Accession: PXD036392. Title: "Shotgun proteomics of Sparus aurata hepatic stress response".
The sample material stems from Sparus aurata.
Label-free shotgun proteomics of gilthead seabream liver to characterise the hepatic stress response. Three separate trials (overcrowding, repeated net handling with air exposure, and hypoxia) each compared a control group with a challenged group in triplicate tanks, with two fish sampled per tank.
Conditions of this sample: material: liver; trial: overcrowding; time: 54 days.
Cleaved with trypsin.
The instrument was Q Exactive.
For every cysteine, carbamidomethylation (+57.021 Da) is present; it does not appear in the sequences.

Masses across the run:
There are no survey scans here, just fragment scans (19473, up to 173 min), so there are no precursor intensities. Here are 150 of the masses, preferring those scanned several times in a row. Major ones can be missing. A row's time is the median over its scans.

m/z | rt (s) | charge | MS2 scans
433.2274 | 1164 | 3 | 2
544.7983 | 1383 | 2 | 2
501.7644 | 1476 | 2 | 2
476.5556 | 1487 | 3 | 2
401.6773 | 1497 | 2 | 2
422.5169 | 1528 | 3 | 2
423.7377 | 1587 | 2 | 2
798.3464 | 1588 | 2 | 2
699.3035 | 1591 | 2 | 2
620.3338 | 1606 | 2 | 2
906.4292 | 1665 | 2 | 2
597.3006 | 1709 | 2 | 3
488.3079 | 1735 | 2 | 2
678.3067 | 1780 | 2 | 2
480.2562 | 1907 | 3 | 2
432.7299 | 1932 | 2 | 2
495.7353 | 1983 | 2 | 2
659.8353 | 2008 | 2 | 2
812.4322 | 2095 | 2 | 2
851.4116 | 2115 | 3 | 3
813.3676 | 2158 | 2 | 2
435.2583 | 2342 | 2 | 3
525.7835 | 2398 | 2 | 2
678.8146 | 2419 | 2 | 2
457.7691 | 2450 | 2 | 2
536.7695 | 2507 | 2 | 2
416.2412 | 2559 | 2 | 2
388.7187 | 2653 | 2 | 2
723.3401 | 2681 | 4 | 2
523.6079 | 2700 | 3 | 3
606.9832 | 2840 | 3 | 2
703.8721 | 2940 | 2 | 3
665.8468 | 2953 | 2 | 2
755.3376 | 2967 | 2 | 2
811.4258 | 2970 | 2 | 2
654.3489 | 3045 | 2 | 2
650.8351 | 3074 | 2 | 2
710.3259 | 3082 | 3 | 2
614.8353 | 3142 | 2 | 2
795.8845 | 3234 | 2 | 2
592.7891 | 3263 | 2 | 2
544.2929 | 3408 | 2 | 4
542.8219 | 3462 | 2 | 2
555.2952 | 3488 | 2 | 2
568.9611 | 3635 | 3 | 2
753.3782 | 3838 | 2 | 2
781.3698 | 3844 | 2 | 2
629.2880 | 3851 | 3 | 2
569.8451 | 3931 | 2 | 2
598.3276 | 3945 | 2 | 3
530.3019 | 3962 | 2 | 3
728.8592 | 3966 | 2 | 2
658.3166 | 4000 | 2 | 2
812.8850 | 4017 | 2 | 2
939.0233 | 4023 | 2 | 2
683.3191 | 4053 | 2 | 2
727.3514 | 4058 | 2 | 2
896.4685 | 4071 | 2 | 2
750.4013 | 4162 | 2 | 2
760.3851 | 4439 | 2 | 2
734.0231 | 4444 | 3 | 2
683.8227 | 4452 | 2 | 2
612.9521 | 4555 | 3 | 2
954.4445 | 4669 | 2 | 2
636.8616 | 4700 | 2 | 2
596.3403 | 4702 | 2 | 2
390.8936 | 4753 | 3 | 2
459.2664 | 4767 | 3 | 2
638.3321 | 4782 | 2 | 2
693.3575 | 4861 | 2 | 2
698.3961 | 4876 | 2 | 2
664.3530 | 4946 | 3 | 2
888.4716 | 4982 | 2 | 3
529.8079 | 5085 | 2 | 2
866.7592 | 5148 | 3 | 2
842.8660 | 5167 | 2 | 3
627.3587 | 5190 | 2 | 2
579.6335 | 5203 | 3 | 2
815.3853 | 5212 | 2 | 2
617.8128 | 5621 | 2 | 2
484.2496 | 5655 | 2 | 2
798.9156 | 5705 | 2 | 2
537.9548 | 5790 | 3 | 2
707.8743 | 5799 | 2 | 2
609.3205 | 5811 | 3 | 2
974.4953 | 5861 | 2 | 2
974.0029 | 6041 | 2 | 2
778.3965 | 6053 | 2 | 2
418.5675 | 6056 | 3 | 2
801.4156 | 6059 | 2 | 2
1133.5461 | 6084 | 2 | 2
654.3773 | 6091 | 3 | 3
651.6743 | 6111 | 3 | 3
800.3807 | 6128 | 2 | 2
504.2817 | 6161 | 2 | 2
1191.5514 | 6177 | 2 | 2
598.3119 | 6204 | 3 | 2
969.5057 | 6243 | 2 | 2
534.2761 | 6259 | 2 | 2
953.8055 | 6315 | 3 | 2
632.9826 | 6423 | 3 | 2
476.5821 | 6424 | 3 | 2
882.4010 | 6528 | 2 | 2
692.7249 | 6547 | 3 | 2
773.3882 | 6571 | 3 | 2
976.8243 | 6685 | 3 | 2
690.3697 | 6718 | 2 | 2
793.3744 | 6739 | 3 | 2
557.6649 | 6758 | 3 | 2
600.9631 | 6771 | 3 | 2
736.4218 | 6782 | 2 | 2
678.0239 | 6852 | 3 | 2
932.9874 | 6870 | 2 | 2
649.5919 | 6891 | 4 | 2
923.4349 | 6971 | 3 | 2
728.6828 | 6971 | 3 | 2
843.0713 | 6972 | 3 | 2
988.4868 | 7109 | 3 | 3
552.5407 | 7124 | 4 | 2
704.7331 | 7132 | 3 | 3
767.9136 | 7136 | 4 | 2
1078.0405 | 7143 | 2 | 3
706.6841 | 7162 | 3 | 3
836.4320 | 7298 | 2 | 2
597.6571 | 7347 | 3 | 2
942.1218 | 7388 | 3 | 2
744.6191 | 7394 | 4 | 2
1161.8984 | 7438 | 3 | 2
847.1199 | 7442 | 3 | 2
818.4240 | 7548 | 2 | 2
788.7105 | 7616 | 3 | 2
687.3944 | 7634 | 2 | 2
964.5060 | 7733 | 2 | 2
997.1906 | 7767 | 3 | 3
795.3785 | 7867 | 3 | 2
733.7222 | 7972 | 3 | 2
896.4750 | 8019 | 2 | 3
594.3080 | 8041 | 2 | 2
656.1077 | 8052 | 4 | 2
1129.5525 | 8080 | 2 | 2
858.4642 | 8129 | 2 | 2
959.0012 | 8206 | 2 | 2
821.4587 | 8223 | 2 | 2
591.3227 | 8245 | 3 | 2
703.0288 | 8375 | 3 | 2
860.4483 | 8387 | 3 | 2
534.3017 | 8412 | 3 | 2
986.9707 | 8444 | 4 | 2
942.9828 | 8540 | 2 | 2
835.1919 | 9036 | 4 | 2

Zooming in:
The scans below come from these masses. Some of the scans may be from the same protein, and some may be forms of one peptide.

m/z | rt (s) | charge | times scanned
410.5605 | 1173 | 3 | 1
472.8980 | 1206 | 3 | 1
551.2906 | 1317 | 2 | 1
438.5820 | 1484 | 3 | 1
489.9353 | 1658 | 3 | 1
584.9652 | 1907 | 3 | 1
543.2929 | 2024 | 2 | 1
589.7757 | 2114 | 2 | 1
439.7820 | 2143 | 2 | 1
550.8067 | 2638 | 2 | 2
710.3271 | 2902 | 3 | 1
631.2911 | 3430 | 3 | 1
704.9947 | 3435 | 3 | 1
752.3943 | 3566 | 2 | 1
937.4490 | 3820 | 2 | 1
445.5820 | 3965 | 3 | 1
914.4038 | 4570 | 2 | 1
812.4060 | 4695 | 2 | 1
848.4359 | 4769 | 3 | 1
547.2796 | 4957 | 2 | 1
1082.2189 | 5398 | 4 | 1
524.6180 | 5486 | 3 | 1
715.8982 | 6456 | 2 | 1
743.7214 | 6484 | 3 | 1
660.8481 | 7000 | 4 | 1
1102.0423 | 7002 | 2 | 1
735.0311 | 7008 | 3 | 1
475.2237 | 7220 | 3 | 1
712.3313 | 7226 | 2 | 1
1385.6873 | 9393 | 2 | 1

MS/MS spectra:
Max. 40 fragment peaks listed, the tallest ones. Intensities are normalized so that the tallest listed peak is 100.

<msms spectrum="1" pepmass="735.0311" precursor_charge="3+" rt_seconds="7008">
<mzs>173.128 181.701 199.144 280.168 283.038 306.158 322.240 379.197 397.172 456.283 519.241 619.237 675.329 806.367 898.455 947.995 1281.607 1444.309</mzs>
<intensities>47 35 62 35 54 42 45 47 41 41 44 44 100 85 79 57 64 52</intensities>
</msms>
Leading candidate: VVVSAPSPDAPMFVMGVNEEK - 90%
Interpreted peaks: b2 = 199.144, int PSPD = 397.172, b5 = 456.283, y4 = 519.241, y6 = 675.329, y7 = 806.367

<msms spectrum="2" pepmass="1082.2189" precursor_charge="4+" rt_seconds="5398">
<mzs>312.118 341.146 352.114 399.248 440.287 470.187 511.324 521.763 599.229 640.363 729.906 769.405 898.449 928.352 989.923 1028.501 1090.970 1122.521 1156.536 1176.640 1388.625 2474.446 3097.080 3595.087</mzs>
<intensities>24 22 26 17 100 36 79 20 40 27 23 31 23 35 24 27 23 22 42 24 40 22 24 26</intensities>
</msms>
Leading candidate: EAEPNEEEPGGGDRGPEVQATTEETAQETMEEEEEAPVPK - 60%
Interpreted peaks: b3-H2O = 312.118, int EPN = 341.146, y4 = 440.287, int EPNE = 470.187, y5 = 511.324, int PNEEE = 599.229, y6 = 640.363, y7 = 769.405, y8 = 898.449, b8 = 928.352, y10 = 1156.536, y12 = 1388.625

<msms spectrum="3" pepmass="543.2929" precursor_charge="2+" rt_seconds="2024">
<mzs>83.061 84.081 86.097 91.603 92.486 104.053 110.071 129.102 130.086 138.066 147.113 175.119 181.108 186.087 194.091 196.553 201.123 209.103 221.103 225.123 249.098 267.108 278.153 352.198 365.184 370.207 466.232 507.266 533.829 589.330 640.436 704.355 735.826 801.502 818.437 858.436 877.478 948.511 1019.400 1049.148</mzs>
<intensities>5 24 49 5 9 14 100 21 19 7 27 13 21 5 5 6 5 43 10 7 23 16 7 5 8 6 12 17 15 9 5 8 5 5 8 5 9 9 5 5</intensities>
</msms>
Leading candidate: HAANLLTSMK - 99%
Interpreted peaks: imm. K-NH3 = 84.081, imm. L/I = 86.097, imm. M = 104.053, imm. H = 110.071, y1-H2O = 129.102, y1-NH3 = 130.086, y1 = 147.113, a2 = 181.108, int AN = 186.087, b2 = 209.103, y2 = 278.153, b7-H2O++ = 352.198, y3 = 365.184, int AANL = 370.207, y4 = 466.232, b5 = 507.266, y8 = 877.478, y9 = 948.511

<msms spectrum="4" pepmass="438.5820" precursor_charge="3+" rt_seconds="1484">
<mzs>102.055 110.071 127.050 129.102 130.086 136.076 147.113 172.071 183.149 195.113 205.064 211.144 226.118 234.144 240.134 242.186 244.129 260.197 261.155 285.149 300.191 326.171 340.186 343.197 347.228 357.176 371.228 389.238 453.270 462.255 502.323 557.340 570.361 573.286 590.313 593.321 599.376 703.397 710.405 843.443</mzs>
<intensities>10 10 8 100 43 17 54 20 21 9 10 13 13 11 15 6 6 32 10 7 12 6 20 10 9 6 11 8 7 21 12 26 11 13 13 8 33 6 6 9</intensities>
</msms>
Leading candidate: KVDKDEPLELK - 99%
Interpreted peaks: imm. E = 102.055, y1-H2O = 129.102, y1-NH3 = 130.086, y1 = 147.113, b2-NH3 = 211.144, y2-H2O = 242.186, int DK = 244.129, y2 = 260.197, b5-NH3++ = 285.149, y5++ = 300.191, b3-NH3 = 326.171, int EPL = 340.186, b3 = 343.197, y3-H2O = 371.228, y3 = 389.238, int PLEL = 453.270, y4 = 502.323, y10++ = 593.321, y5 = 599.376, y6-H2O = 710.405, y7 = 843.443

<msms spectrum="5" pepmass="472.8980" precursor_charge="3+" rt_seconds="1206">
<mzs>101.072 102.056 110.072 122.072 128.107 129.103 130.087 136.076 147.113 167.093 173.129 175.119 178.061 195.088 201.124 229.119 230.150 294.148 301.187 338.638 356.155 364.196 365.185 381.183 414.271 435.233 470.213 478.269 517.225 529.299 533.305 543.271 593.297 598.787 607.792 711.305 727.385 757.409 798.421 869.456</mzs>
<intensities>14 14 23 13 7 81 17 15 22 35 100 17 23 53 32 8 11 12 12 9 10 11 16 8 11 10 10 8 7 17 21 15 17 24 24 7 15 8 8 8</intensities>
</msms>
Leading candidate: GHGSKEDIDIAM[Oxidation]K - 99%
Interpreted peaks: imm. E = 102.056, imm. H = 110.072, y1-H2O = 129.103, y1-NH3 = 130.087, y1 = 147.113, a2 = 167.093, b2 = 195.088, y2-CH4SO = 230.150, y2 = 294.148, y3-CH4SO = 301.187, b7++ = 356.155, y3 = 365.185, y4-CH4SO = 414.271, b9++ = 470.213, y4 = 478.269, y5-CH4SO = 529.299, y5 = 593.297, b7 = 711.305, y7-CH4SO = 757.409

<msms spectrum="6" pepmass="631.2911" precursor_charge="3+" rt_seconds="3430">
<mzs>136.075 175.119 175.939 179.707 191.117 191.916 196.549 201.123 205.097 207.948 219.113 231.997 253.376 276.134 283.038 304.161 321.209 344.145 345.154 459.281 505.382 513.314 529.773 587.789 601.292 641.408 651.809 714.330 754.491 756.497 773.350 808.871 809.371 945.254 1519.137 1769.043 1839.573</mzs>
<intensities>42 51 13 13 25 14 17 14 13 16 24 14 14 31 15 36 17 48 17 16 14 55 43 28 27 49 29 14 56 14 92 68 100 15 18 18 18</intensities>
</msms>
Leading candidate: GAFANEEDVARMPAEER - 90%
Interpreted peaks: y1 = 175.119, b3 = 276.134, y2 = 304.161, y9++ = 529.773, y5 = 601.292, y11++ = 651.809, y13++ = 773.350, y14++ = 808.871, y14++ isotope = 809.371
Likely interfering peptide: DDLYLKPIQR (2+, m/z 630.85): b3 = 344.145, y4 = 513.314, y5 = 641.408, y6 = 754.491

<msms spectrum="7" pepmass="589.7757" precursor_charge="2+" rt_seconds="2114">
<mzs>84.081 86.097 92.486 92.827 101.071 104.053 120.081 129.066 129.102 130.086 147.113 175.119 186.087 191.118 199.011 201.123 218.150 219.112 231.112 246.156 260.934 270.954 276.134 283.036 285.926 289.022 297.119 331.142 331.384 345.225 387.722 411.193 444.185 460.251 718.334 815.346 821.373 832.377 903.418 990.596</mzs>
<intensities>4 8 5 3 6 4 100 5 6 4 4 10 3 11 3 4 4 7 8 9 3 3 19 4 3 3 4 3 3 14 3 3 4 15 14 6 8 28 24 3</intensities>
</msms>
Leading candidate: GAFANEEDVAR - 99%
Interpreted peaks: a2 = 101.071, imm. F = 120.081, b2 = 129.066, y1 = 175.119, int AN = 186.087, int AF-CO = 191.118, int AF = 219.112, y2 = 246.156, b3 = 276.134, y3 = 345.225, b5-NH3 = 444.185, y4 = 460.251, y6 = 718.334, y7-NH3 = 815.346, y7 = 832.377, y8 = 903.418

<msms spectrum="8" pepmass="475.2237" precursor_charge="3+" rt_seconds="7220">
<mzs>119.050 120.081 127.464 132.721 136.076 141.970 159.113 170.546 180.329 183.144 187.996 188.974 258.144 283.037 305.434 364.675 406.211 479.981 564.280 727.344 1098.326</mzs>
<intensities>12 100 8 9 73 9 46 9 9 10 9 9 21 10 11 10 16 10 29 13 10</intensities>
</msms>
Leading candidate: SVTDFFYSAMQK - 90%
Interpreted peaks: imm. F = 120.081, imm. Y = 136.076, a2 = 159.113, y2-NH3 = 258.144, y3 = 406.211, y5 = 564.280, y6 = 727.344

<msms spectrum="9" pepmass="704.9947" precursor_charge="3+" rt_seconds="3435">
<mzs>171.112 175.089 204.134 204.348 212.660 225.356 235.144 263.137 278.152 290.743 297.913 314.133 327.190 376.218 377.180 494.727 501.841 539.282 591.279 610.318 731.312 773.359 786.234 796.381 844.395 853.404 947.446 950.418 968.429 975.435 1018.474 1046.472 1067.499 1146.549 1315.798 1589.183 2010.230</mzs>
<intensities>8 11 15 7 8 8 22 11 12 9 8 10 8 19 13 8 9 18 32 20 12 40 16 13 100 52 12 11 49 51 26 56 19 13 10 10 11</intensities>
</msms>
Leading candidate: IMRGEADAMAVDGGEAYTAGK - 99%
Interpreted peaks: int AV = 171.112, y2 = 204.134, y4 = 376.218, y5 = 539.282, y6 = 610.318, b7 = 773.359, y8 = 796.381, b8 = 844.395, y9 = 853.404, a9 = 947.446, y10-H2O = 950.418, y10 = 968.429, b9 = 975.435, a10 = 1018.474, b10 = 1046.472, y11 = 1067.499

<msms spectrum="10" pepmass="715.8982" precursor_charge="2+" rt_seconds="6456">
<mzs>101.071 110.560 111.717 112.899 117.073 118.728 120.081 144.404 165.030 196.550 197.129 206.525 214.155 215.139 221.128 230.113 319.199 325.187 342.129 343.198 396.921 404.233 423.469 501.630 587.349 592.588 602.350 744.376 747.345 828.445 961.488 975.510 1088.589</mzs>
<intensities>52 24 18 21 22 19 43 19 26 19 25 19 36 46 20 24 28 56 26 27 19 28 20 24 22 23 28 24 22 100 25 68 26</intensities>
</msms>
Leading candidate: LTQIFPEDINLK - 90%
Interpreted peaks: imm. Q = 101.071, imm. F = 120.081, b2-H2O = 197.129, b2 = 215.139, int TQ = 230.113, b3-H2O = 325.187, int PED = 342.129, b3 = 343.198, y5 = 602.350, y7 = 828.445, y8 = 975.510, y9 = 1088.589

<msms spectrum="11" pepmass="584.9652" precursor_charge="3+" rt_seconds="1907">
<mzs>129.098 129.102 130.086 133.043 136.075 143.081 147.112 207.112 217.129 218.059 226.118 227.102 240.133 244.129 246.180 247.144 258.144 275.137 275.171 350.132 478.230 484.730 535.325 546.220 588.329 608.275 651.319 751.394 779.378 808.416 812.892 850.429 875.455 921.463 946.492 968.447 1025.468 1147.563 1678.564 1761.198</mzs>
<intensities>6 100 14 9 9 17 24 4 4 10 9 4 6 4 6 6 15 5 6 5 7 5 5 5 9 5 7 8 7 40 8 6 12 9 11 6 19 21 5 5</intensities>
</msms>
Leading candidate: KYADKPEAGEEFIQK - 99%
Interpreted peaks: y1-H2O = 129.102, y1-NH3 = 130.086, imm. Y = 136.075, y1 = 147.112, y2-NH3 = 258.144, b2-NH3 = 275.137, y2 = 275.171, int YAD = 350.132, b4 = 478.230, y4 = 535.325, y14++ = 812.892, y7 = 850.429, y8 = 921.463, y10 = 1147.563
Likely interfering peptide: AAGCGYENVVK (2+, m/z 584.28): b2 = 143.081, y2 = 246.180, y5 = 588.329, y6 = 751.394, y7 = 808.416, y8 = 968.447, y9 = 1025.468

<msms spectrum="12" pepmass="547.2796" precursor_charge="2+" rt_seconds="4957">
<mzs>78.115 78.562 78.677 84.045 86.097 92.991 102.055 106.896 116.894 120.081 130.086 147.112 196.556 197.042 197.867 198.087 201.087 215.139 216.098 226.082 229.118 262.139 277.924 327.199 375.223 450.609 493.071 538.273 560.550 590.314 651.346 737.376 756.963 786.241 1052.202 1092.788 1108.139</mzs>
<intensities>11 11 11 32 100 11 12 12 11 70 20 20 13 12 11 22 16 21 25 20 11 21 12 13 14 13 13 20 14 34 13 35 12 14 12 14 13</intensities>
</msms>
Leading candidate: QDLFSQLDK - 99%
Interpreted peaks: imm. Q-NH3 = 84.045, imm. L/I = 86.097, imm. F = 120.081, y1-NH3 = 130.086, y1 = 147.112, a2 = 216.098, b2-H2O = 226.082, int DL = 229.118, y2 = 262.139, y3 = 375.223, parent-H2O++ = 538.273, y5 = 590.314, y6 = 737.376

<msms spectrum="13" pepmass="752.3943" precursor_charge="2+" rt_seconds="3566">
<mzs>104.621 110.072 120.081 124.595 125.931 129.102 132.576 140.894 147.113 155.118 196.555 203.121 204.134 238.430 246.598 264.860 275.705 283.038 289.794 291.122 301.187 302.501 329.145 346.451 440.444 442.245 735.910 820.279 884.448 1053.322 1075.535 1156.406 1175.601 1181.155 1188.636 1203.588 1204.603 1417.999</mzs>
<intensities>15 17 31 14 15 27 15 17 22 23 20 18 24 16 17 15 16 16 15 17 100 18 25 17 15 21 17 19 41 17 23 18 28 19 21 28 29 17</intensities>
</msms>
Leading candidate: RLQEEIDATFPGK - 90%
Interpreted peaks: imm. F = 120.081, y1-H2O = 129.102, y1 = 147.113, y2 = 204.134, y3 = 301.187, b7 = 884.448, a10 = 1175.601, b10 = 1203.588

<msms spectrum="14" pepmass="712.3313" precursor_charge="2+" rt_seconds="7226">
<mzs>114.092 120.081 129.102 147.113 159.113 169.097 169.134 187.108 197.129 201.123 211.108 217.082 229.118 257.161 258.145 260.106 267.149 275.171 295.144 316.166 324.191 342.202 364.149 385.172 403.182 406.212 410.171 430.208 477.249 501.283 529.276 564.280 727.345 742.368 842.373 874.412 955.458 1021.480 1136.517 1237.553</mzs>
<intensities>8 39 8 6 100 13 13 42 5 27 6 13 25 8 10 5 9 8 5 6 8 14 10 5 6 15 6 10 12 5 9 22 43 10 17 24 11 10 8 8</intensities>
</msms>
Same neutral mass as scan 8, at another charge and at about the same time. Shared peaks include scan 8's y3, y5 and y6.
Leading candidate: SVTDFFYSAMQK - 99%
Interpreted peaks: imm. F = 120.081, y1-H2O = 129.102, y1 = 147.113, a2 = 159.113, b2-H2O = 169.097, b2 = 187.108, int VT = 201.123, int TD = 217.082, y2-H2O = 257.161, y2-NH3 = 258.145, int MQ = 260.106, int FF-CO = 267.149, y2 = 275.171, int FF = 295.144, int TDF = 364.149, b4-H2O = 385.172, b4 = 403.182, y3 = 406.212, int DFF = 410.171, y4 = 477.249, y5 = 564.280, y6 = 727.345, b7-H2O = 842.373, y7 = 874.412, y8 = 1021.480, y9 = 1136.517, y10 = 1237.553

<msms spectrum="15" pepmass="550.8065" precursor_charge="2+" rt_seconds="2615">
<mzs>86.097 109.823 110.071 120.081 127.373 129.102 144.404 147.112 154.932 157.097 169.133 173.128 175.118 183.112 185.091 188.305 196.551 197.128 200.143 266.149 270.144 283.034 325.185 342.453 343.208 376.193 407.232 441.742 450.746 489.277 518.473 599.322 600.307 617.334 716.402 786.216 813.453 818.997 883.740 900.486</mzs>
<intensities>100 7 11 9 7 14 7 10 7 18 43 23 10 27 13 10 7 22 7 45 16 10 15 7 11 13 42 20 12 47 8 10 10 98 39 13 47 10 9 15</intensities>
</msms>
Leading candidate: LSSPVQINSR - 99%
Interpreted peaks: imm. L/I = 86.097, int SP-CO = 157.097, int PV-CO = 169.133, a2 = 173.128, y1 = 175.118, b2-H2O = 183.112, int SP = 185.091, int PV = 197.128, b3-H2O = 270.144, int PVQ = 325.185, y3 = 376.193, y7++ = 407.232, y8-H2O++ = 441.742, y8++ = 450.746, y4 = 489.277, y5-H2O = 599.322, y5-NH3 = 600.307, y5 = 617.334, y6 = 716.402, y7 = 813.453, y8 = 900.486

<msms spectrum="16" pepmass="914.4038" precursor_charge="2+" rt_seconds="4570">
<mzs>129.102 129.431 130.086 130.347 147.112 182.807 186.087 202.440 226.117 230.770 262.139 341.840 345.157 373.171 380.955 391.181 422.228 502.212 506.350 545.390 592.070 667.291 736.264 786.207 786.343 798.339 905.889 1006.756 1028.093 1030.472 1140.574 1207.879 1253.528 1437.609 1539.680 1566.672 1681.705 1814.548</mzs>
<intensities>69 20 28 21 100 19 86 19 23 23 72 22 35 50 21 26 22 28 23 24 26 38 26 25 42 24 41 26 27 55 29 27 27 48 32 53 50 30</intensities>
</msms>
Leading candidate: ANAGSLNMRDMFEEDK - 90%
Interpreted peaks: y1-H2O = 129.102, y1-NH3 = 130.086, y1 = 147.112, b2 = 186.087, y2 = 262.139, y3-H2O = 373.171, y3 = 391.181, y4-H2O = 502.212, y5 = 667.291, y13++ = 786.343, y6 = 798.339, parent-NH3++ = 905.889, b10 = 1030.472, b13 = 1437.609, b14 = 1566.672

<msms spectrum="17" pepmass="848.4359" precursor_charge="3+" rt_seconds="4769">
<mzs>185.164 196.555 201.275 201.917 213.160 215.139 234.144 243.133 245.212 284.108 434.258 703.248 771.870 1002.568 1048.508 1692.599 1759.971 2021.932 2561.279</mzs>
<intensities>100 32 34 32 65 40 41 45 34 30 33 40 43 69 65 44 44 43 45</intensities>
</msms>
Leading candidate: VILGEHDRQYNSEPIQVMSISK - 60%
Interpreted peaks: a2 = 185.164, b2 = 213.160, y2 = 234.144, y4 = 434.258, y9 = 1002.568

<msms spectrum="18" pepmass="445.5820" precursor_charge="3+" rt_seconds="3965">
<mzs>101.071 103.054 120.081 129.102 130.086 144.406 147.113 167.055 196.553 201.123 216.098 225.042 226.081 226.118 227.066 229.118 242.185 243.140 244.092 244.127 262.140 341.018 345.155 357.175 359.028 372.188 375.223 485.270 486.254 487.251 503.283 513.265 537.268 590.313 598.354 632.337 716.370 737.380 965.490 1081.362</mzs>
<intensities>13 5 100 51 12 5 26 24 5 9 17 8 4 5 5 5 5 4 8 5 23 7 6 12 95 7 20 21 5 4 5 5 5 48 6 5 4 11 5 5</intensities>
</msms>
Compared with scan 12, the neutral mass is about 241.18 Da heavier. The peaks in common include scan 12's y1, y2, y3, y5 and y6.
Leading candidate: IKQDLFSQLDK - 99%
Interpreted peaks: imm. Q = 101.071, imm. F = 120.081, y1-H2O = 129.102, y1-NH3 = 130.086, y1 = 147.113, int DL-CO = 201.123, int SQ = 216.098, int DL = 229.118, b2 = 242.185, b4++ = 243.140, int QD = 244.092, y2-H2O = 244.127, y2 = 262.140, int QDL = 357.175, int KQD = 372.188, y3 = 375.223, b4 = 485.270, y4-NH3 = 486.254, y4 = 503.283, y5 = 590.313, b5 = 598.354, y6 = 737.380, y8 = 965.490

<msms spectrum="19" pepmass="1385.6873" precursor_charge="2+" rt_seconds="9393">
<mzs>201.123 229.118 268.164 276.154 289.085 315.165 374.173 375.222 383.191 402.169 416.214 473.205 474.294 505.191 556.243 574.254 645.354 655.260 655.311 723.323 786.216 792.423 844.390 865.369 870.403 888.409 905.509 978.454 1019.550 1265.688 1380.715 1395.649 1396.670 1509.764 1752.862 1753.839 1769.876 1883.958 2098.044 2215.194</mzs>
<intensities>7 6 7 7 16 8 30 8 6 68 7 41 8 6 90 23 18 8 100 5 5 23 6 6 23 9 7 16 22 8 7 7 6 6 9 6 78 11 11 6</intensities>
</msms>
Leading candidate: [Acetyl]-MDIATVNTLPYEDFVNIFGNVVEK - 99%
Interpreted peaks: int TV = 201.123, int DI = 229.118, y2 = 276.154, b2 = 289.085, int TVN = 315.165, a3 = 374.173, y3 = 375.222, b3 = 402.169, int TVNT = 416.214, b4 = 473.205, y4 = 474.294, int PYED = 505.191, b5-H2O = 556.243, b5 = 574.254, y6 = 645.354, b6-H2O = 655.311, y7 = 792.423, b8-H2O = 870.403, b8 = 888.409, y8 = 905.509, y9 = 1019.550, y11 = 1265.688, y12 = 1380.715, y13 = 1509.764, y15 = 1769.876, y18 = 2098.044

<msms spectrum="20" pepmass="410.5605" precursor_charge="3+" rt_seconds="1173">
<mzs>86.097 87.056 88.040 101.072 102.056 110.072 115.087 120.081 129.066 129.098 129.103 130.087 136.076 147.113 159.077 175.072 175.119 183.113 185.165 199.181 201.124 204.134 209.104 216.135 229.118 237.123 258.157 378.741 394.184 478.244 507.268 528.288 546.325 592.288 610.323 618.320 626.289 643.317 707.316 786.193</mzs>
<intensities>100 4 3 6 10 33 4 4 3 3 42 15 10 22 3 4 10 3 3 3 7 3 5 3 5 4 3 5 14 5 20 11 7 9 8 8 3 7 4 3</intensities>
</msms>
Against scan 3, the neutral mass is about 144.09 Da heavier. The peaks in common include that scan's b2, b5 and y1. Shifted by that mass: scan 3's y4 to 610.323 (y5 here).
Leading candidate: HAANLLTSM[Oxidation]KK - 90%
Interpreted peaks: imm. L/I = 86.097, imm. N = 87.056, imm. H = 110.072, y1-H2O = 129.103, y1-NH3 = 130.087, y1 = 147.113, b2 = 209.104, b4 = 394.184, b5 = 507.268, y5-CH4SO = 546.325, y5 = 610.323

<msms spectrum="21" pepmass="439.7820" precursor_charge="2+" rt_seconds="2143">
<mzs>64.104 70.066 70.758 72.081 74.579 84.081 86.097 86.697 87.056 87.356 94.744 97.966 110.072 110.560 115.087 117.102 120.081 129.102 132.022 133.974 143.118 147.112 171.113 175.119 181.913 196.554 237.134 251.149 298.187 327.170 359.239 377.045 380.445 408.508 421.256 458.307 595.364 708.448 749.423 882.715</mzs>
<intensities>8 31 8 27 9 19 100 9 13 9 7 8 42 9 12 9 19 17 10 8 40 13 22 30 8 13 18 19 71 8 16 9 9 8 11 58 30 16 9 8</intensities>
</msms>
Leading candidate: AVLHVALR - 85%
Interpreted peaks: imm. V = 72.081, imm. L/I = 86.097, imm. H = 110.072, a2 = 143.118, b2 = 171.113, y1 = 175.119, int HV = 237.134, int LH = 251.149, y5++ = 298.187, y3 = 359.239, b4 = 421.256, y4 = 458.307, y5 = 595.364, y6 = 708.448

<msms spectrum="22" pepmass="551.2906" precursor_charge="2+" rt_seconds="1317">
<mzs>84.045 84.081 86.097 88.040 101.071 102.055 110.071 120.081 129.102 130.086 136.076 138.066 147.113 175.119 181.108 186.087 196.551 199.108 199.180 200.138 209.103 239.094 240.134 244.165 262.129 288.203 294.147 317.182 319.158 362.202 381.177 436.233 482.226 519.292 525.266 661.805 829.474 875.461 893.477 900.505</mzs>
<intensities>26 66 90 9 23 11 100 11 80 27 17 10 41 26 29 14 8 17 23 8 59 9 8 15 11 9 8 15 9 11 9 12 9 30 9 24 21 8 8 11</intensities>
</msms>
Compared with scan 3, this peptide measures about 16.00 Da heavier. Shared peaks include scan 3's b2 and y1. Moved by the same mass: scan 3's y2 to 294.147, y3 to 381.177, y4 to 482.226, y8 to 893.477.
Leading candidate: HAANLLTSM[Oxidation]K - 99%
Interpreted peaks: imm. K-NH3 = 84.081, imm. L/I = 86.097, imm. H = 110.071, y1-H2O = 129.102, y1-NH3 = 130.086, y1 = 147.113, a2 = 181.108, int AN = 186.087, b2 = 209.103, b3-H2O = 262.129, y2 = 294.147, y3-CH4SO = 317.182, y3 = 381.177, y4 = 482.226, parent-CH4SO++ = 519.292, y8-CH4SO = 829.474, y8-H2O = 875.461, y8 = 893.477

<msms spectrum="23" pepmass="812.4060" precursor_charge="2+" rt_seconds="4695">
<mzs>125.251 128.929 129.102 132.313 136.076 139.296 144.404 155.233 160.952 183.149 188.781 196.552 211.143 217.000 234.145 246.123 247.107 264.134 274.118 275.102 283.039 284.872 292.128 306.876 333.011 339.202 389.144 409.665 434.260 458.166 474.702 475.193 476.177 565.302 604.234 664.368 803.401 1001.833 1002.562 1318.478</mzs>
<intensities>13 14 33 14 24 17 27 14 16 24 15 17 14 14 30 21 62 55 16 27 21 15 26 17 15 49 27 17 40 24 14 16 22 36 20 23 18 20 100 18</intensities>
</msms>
Leading candidate: QYNSEPIQVMSISK - 90%
Interpreted peaks: y1-H2O = 129.102, imm. Y = 136.076, int PI-CO = 183.149, int PI = 211.143, y2 = 234.145, a2 = 264.134, b2-H2O = 274.118, b2-NH3 = 275.102, b2 = 292.128, int PIQ = 339.202, b3-NH3 = 389.144, y4 = 434.260, b4-H2O = 475.193, b4-NH3 = 476.177, y5 = 565.302, b5-H2O = 604.234, y6 = 664.368, parent-H2O++ = 803.401, y9 = 1002.562

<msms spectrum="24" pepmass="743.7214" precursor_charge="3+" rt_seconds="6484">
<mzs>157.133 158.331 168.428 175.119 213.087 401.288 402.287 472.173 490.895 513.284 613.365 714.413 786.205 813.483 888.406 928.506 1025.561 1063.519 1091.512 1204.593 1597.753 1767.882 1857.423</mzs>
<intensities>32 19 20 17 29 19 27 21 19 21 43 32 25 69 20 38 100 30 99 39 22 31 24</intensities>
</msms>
Leading candidate: AINSYRDAAELPDVTPDLLR - 90%
Interpreted peaks: a2 = 157.133, y1 = 175.119, int PD = 213.087, y3 = 401.288, y9++ = 513.284, y5 = 613.365, y6 = 714.413, y7 = 813.483, y8 = 928.506, y9 = 1025.561, a10 = 1063.519, b10 = 1091.512, b11 = 1204.593

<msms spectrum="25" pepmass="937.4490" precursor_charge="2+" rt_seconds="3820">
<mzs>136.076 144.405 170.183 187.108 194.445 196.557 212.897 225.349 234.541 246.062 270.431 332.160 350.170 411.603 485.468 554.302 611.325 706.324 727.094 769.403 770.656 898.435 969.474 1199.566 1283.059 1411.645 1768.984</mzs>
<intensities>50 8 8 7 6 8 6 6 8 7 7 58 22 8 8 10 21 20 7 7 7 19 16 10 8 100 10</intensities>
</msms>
Leading candidate: VSYIPDETASAEGPPAGGR - 90%
Interpreted peaks: imm. Y = 136.076, b2 = 187.108, b3-H2O = 332.160, b3 = 350.170, y6 = 554.302, y7 = 611.325, y15++ = 706.324, y10 = 898.435, y11 = 969.474, y13 = 1199.566, y15 = 1411.645

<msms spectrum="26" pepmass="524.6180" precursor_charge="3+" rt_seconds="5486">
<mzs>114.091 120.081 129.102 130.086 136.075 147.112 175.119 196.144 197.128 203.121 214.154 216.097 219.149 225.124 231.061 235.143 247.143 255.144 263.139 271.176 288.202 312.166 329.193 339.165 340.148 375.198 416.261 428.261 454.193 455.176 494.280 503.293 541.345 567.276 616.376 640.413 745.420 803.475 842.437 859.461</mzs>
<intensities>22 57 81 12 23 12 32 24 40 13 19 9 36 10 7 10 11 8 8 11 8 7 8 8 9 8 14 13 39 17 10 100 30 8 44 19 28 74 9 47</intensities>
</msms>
Leading candidate: QLDDLKNELSQLR - 99%
Interpreted peaks: y1 = 175.119, a2 = 214.154, int SQ = 216.097, b2-NH3 = 225.124, int DD = 231.061, y2-NH3 = 271.176, y2 = 288.202, b3-H2O = 339.165, b3-NH3 = 340.148, y3 = 416.261, b4-H2O = 454.193, b4-NH3 = 455.176, y8++ = 494.280, y4 = 503.293, b5-H2O = 567.276, y5 = 616.376, y6 = 745.420, y7-NH3 = 842.437, y7 = 859.461

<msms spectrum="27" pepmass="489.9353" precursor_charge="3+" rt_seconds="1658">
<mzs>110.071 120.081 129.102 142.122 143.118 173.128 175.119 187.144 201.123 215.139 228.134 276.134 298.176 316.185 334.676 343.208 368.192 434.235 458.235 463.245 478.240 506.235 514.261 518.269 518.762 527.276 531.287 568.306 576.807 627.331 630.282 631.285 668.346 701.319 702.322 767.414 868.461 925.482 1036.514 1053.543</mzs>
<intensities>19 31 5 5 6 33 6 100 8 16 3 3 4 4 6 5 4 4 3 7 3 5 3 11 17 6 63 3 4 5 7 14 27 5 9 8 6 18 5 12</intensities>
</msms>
Leading candidate: TITVQGTVHPSATR - 99%
Interpreted peaks: imm. H = 110.071, int TV-CO = 173.128, y1 = 175.119, a2 = 187.144, int TV = 201.123, b2 = 215.139, int VQ = 228.134, b3-H2O = 298.176, b3 = 316.185, y6++ = 334.676, y4 = 434.235, y9++ = 463.245, y5-NH3 = 514.261, y10-H2O++ = 518.269, y10-NH3++ = 518.762, y10++ = 527.276, y5 = 531.287, y11++ = 576.807, y12++ = 627.331, y6 = 668.346, y7 = 767.414, y8 = 868.461, y9 = 925.482, y10-NH3 = 1036.514, y10 = 1053.543

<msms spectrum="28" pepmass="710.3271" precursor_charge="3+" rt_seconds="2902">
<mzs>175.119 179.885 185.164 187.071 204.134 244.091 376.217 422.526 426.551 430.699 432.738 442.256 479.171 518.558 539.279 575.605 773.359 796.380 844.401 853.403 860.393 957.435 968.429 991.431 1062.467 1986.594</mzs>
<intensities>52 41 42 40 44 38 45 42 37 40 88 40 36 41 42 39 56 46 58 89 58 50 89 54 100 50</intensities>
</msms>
Compared with scan 9, the neutral mass is about 16.00 Da heavier. Shared peaks include that scan's b7, b8, y2, y4, y5, y8, y9 and y10. Moved by the same mass: scan 9's b9 to 991.431, b10 to 1062.467.
Leading candidate: IMRGEADAM[Oxidation]AVDGGEAYTAGK - 65% / IM[Oxidation]RGEADAMAVDGGEAYTAGK - 35%
Same sequence; the site is what is uncertain.
Interpreted peaks, assuming the first: int GE = 187.071, y2 = 204.134, int GGE = 244.091, y4 = 376.217, y5 = 539.279, b7 = 773.359, y8 = 796.380, b8 = 844.401, y9 = 853.403, y10 = 968.429, b9 = 991.431, b10 = 1062.467

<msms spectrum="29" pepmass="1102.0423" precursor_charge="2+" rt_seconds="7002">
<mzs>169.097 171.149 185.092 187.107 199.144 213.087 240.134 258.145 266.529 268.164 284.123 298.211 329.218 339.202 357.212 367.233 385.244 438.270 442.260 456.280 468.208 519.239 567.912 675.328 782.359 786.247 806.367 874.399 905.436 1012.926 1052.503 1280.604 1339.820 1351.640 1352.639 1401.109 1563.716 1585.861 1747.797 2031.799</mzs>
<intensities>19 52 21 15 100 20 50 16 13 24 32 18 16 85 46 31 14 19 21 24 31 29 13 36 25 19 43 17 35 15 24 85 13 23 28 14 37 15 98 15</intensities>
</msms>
The same neutral mass as scan 1, at another charge and at about the same time. Shared peaks include that scan's b2, b5, y4, y6 and y7.
Leading candidate: VVVSAPSPDAPMFVMGVNEEK - 99%
Interpreted peaks: int AP = 169.097, a2 = 171.149, int PS = 185.092, int VS = 187.107, b2 = 199.144, int PD = 213.087, y2-H2O = 258.145, int PDA = 284.123, b3 = 298.211, int VVSA = 357.212, b4-H2O = 367.233, b4 = 385.244, b5-H2O = 438.270, b5 = 456.280, int PSPDA = 468.208, y4 = 519.239, y6 = 675.328, y14++ = 782.359, y7 = 806.367, y16++ = 874.399, y8 = 905.436, y9 = 1052.503, y11 = 1280.604, y12 = 1351.640, y12 isotope = 1352.639, y14 = 1563.716, y16 = 1747.797

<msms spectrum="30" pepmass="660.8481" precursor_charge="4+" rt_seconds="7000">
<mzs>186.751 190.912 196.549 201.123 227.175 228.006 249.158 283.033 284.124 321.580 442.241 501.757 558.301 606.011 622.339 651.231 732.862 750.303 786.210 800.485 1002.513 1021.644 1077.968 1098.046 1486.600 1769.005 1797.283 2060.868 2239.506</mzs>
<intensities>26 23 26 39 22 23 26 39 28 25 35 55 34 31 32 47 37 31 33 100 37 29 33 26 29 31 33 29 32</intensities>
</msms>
Leading candidate: RVHTQGPPEIFSDTQFPSLLATAK - 60%
Interpreted peaks: y2-NH3 = 201.123, b9++ = 501.757, b10++ = 558.301, b5 = 622.339, b13++ = 732.862, y8 = 800.485, b9 = 1002.513

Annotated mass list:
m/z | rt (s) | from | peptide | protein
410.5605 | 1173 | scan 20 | HAANLLTSM[Oxidation]KK | Cytochrome P450 3A (A0A671TVE8)
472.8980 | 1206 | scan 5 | GHGSKEDIDIAM[Oxidation]K | HADH
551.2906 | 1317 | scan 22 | HAANLLTSM[Oxidation]K | Cytochrome P450 3A (A0A671TVE8)
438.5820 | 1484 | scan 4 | KVDKDEPLELK | Cytochrome P450 3A (A0A671TVE8)
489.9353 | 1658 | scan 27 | TITVQGTVHPSATR | Galectin (A0A671VTX0)
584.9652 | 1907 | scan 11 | KYADKPEAGEEFIQK | HADH
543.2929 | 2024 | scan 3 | HAANLLTSMK | Cytochrome P450 3A (A0A671TVE8)
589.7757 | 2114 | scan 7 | GAFANEEDVAR | MGST1
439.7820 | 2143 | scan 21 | AVLHVALR | GPI
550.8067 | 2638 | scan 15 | LSSPVQINSR | CHTRI
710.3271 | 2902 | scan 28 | IMRGEADAM[Oxidation]AVDGGEAYTAGK (site uncertain) | Serotransferrin (F2YLA1)
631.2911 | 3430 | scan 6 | GAFANEEDVARMPAEER | MGST1
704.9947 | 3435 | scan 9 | IMRGEADAMAVDGGEAYTAGK | Serotransferrin (F2YLA1)
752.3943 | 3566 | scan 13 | RLQEEIDATFPGK | a variant or close relative of Cytochrome P450 3A (A0A671TVE8)
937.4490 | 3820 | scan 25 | VSYIPDETASAEGPPAGGR | IGF2BP3
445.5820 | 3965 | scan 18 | IKQDLFSQLDK | HADH
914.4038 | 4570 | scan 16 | ANAGSLNMRDMFEEDK | GPI
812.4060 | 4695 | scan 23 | QYNSEPIQVMSISK | CHTRI
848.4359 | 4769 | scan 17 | VILGEHDRQYNSEPIQVMSISK (uncertain) | CHTRI, if the peptide is right
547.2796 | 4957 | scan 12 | QDLFSQLDK | HADH
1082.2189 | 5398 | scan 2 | EAEPNEEEPGGGDRGPEVQATTEETAQETMEEEEEAPVPK (uncertain) | gspt1l, if the peptide is right
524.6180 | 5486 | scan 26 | QLDDLKNELSQLR | RPL35
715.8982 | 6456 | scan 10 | LTQIFPEDINLK | Un-named hu7910 (A0A671WG63)
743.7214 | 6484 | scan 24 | AINSYRDAAELPDVTPDLLR | Un-named hu7910 (A0A671WG63)
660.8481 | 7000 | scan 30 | RVHTQGPPEIFSDTQFPSLLATAK (uncertain) | CDV3, if the peptide is right
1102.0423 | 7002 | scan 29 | VVVSAPSPDAPMFVMGVNEEK | GAPDHS
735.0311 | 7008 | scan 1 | VVVSAPSPDAPMFVMGVNEEK | GAPDHS
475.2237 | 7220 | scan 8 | SVTDFFYSAMQK | Cytochrome P450 3A (A0A671TVE8)
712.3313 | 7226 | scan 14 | SVTDFFYSAMQK | Cytochrome P450 3A (A0A671TVE8)
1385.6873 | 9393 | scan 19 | [Acetyl]-MDIATVNTLPYEDFVNIFGNVVEK | urad

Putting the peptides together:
- Scans 3, 4, 8, 13, 14, 20 and 22: 5 peptides of Cytochrome P450 3A (LOC115579252, A0A671TVE8) or of its close relatives.
- Scans 5, 11, 12 and 18: 4 peptides of 3-hydroxyacyl-CoA dehydrogenase (HADH, A0A671WSK9). These scans cover residues 76-90, 121-131 and 232-244 of its 313 residues.
- Scans 6 and 7: 2 peptides of Microsomal glutathione S-transferase 1 (MGST1, A0A671VD98). These scans cover residues 39-55 of its 151 residues.
- Scans 10 and 24: 2 peptides of Un-named hu7910 (A0A671WG63). These scans cover residues 396-415 and 441-452 of its 753 residues.
- Scans 15 and 23: 2 peptides of chymotrypsin (CHTRI, Q0GYP6). These scans cover residues 91-104 and 125-134 of its 261 residues. Scan 17 may belong here too.
- Scans 16 and 21: 2 peptides of Glucose-6-phosphate isomerase (GPI, A0A671TGH4). These scans cover residues 18-33 and 94-101 of its 557 residues.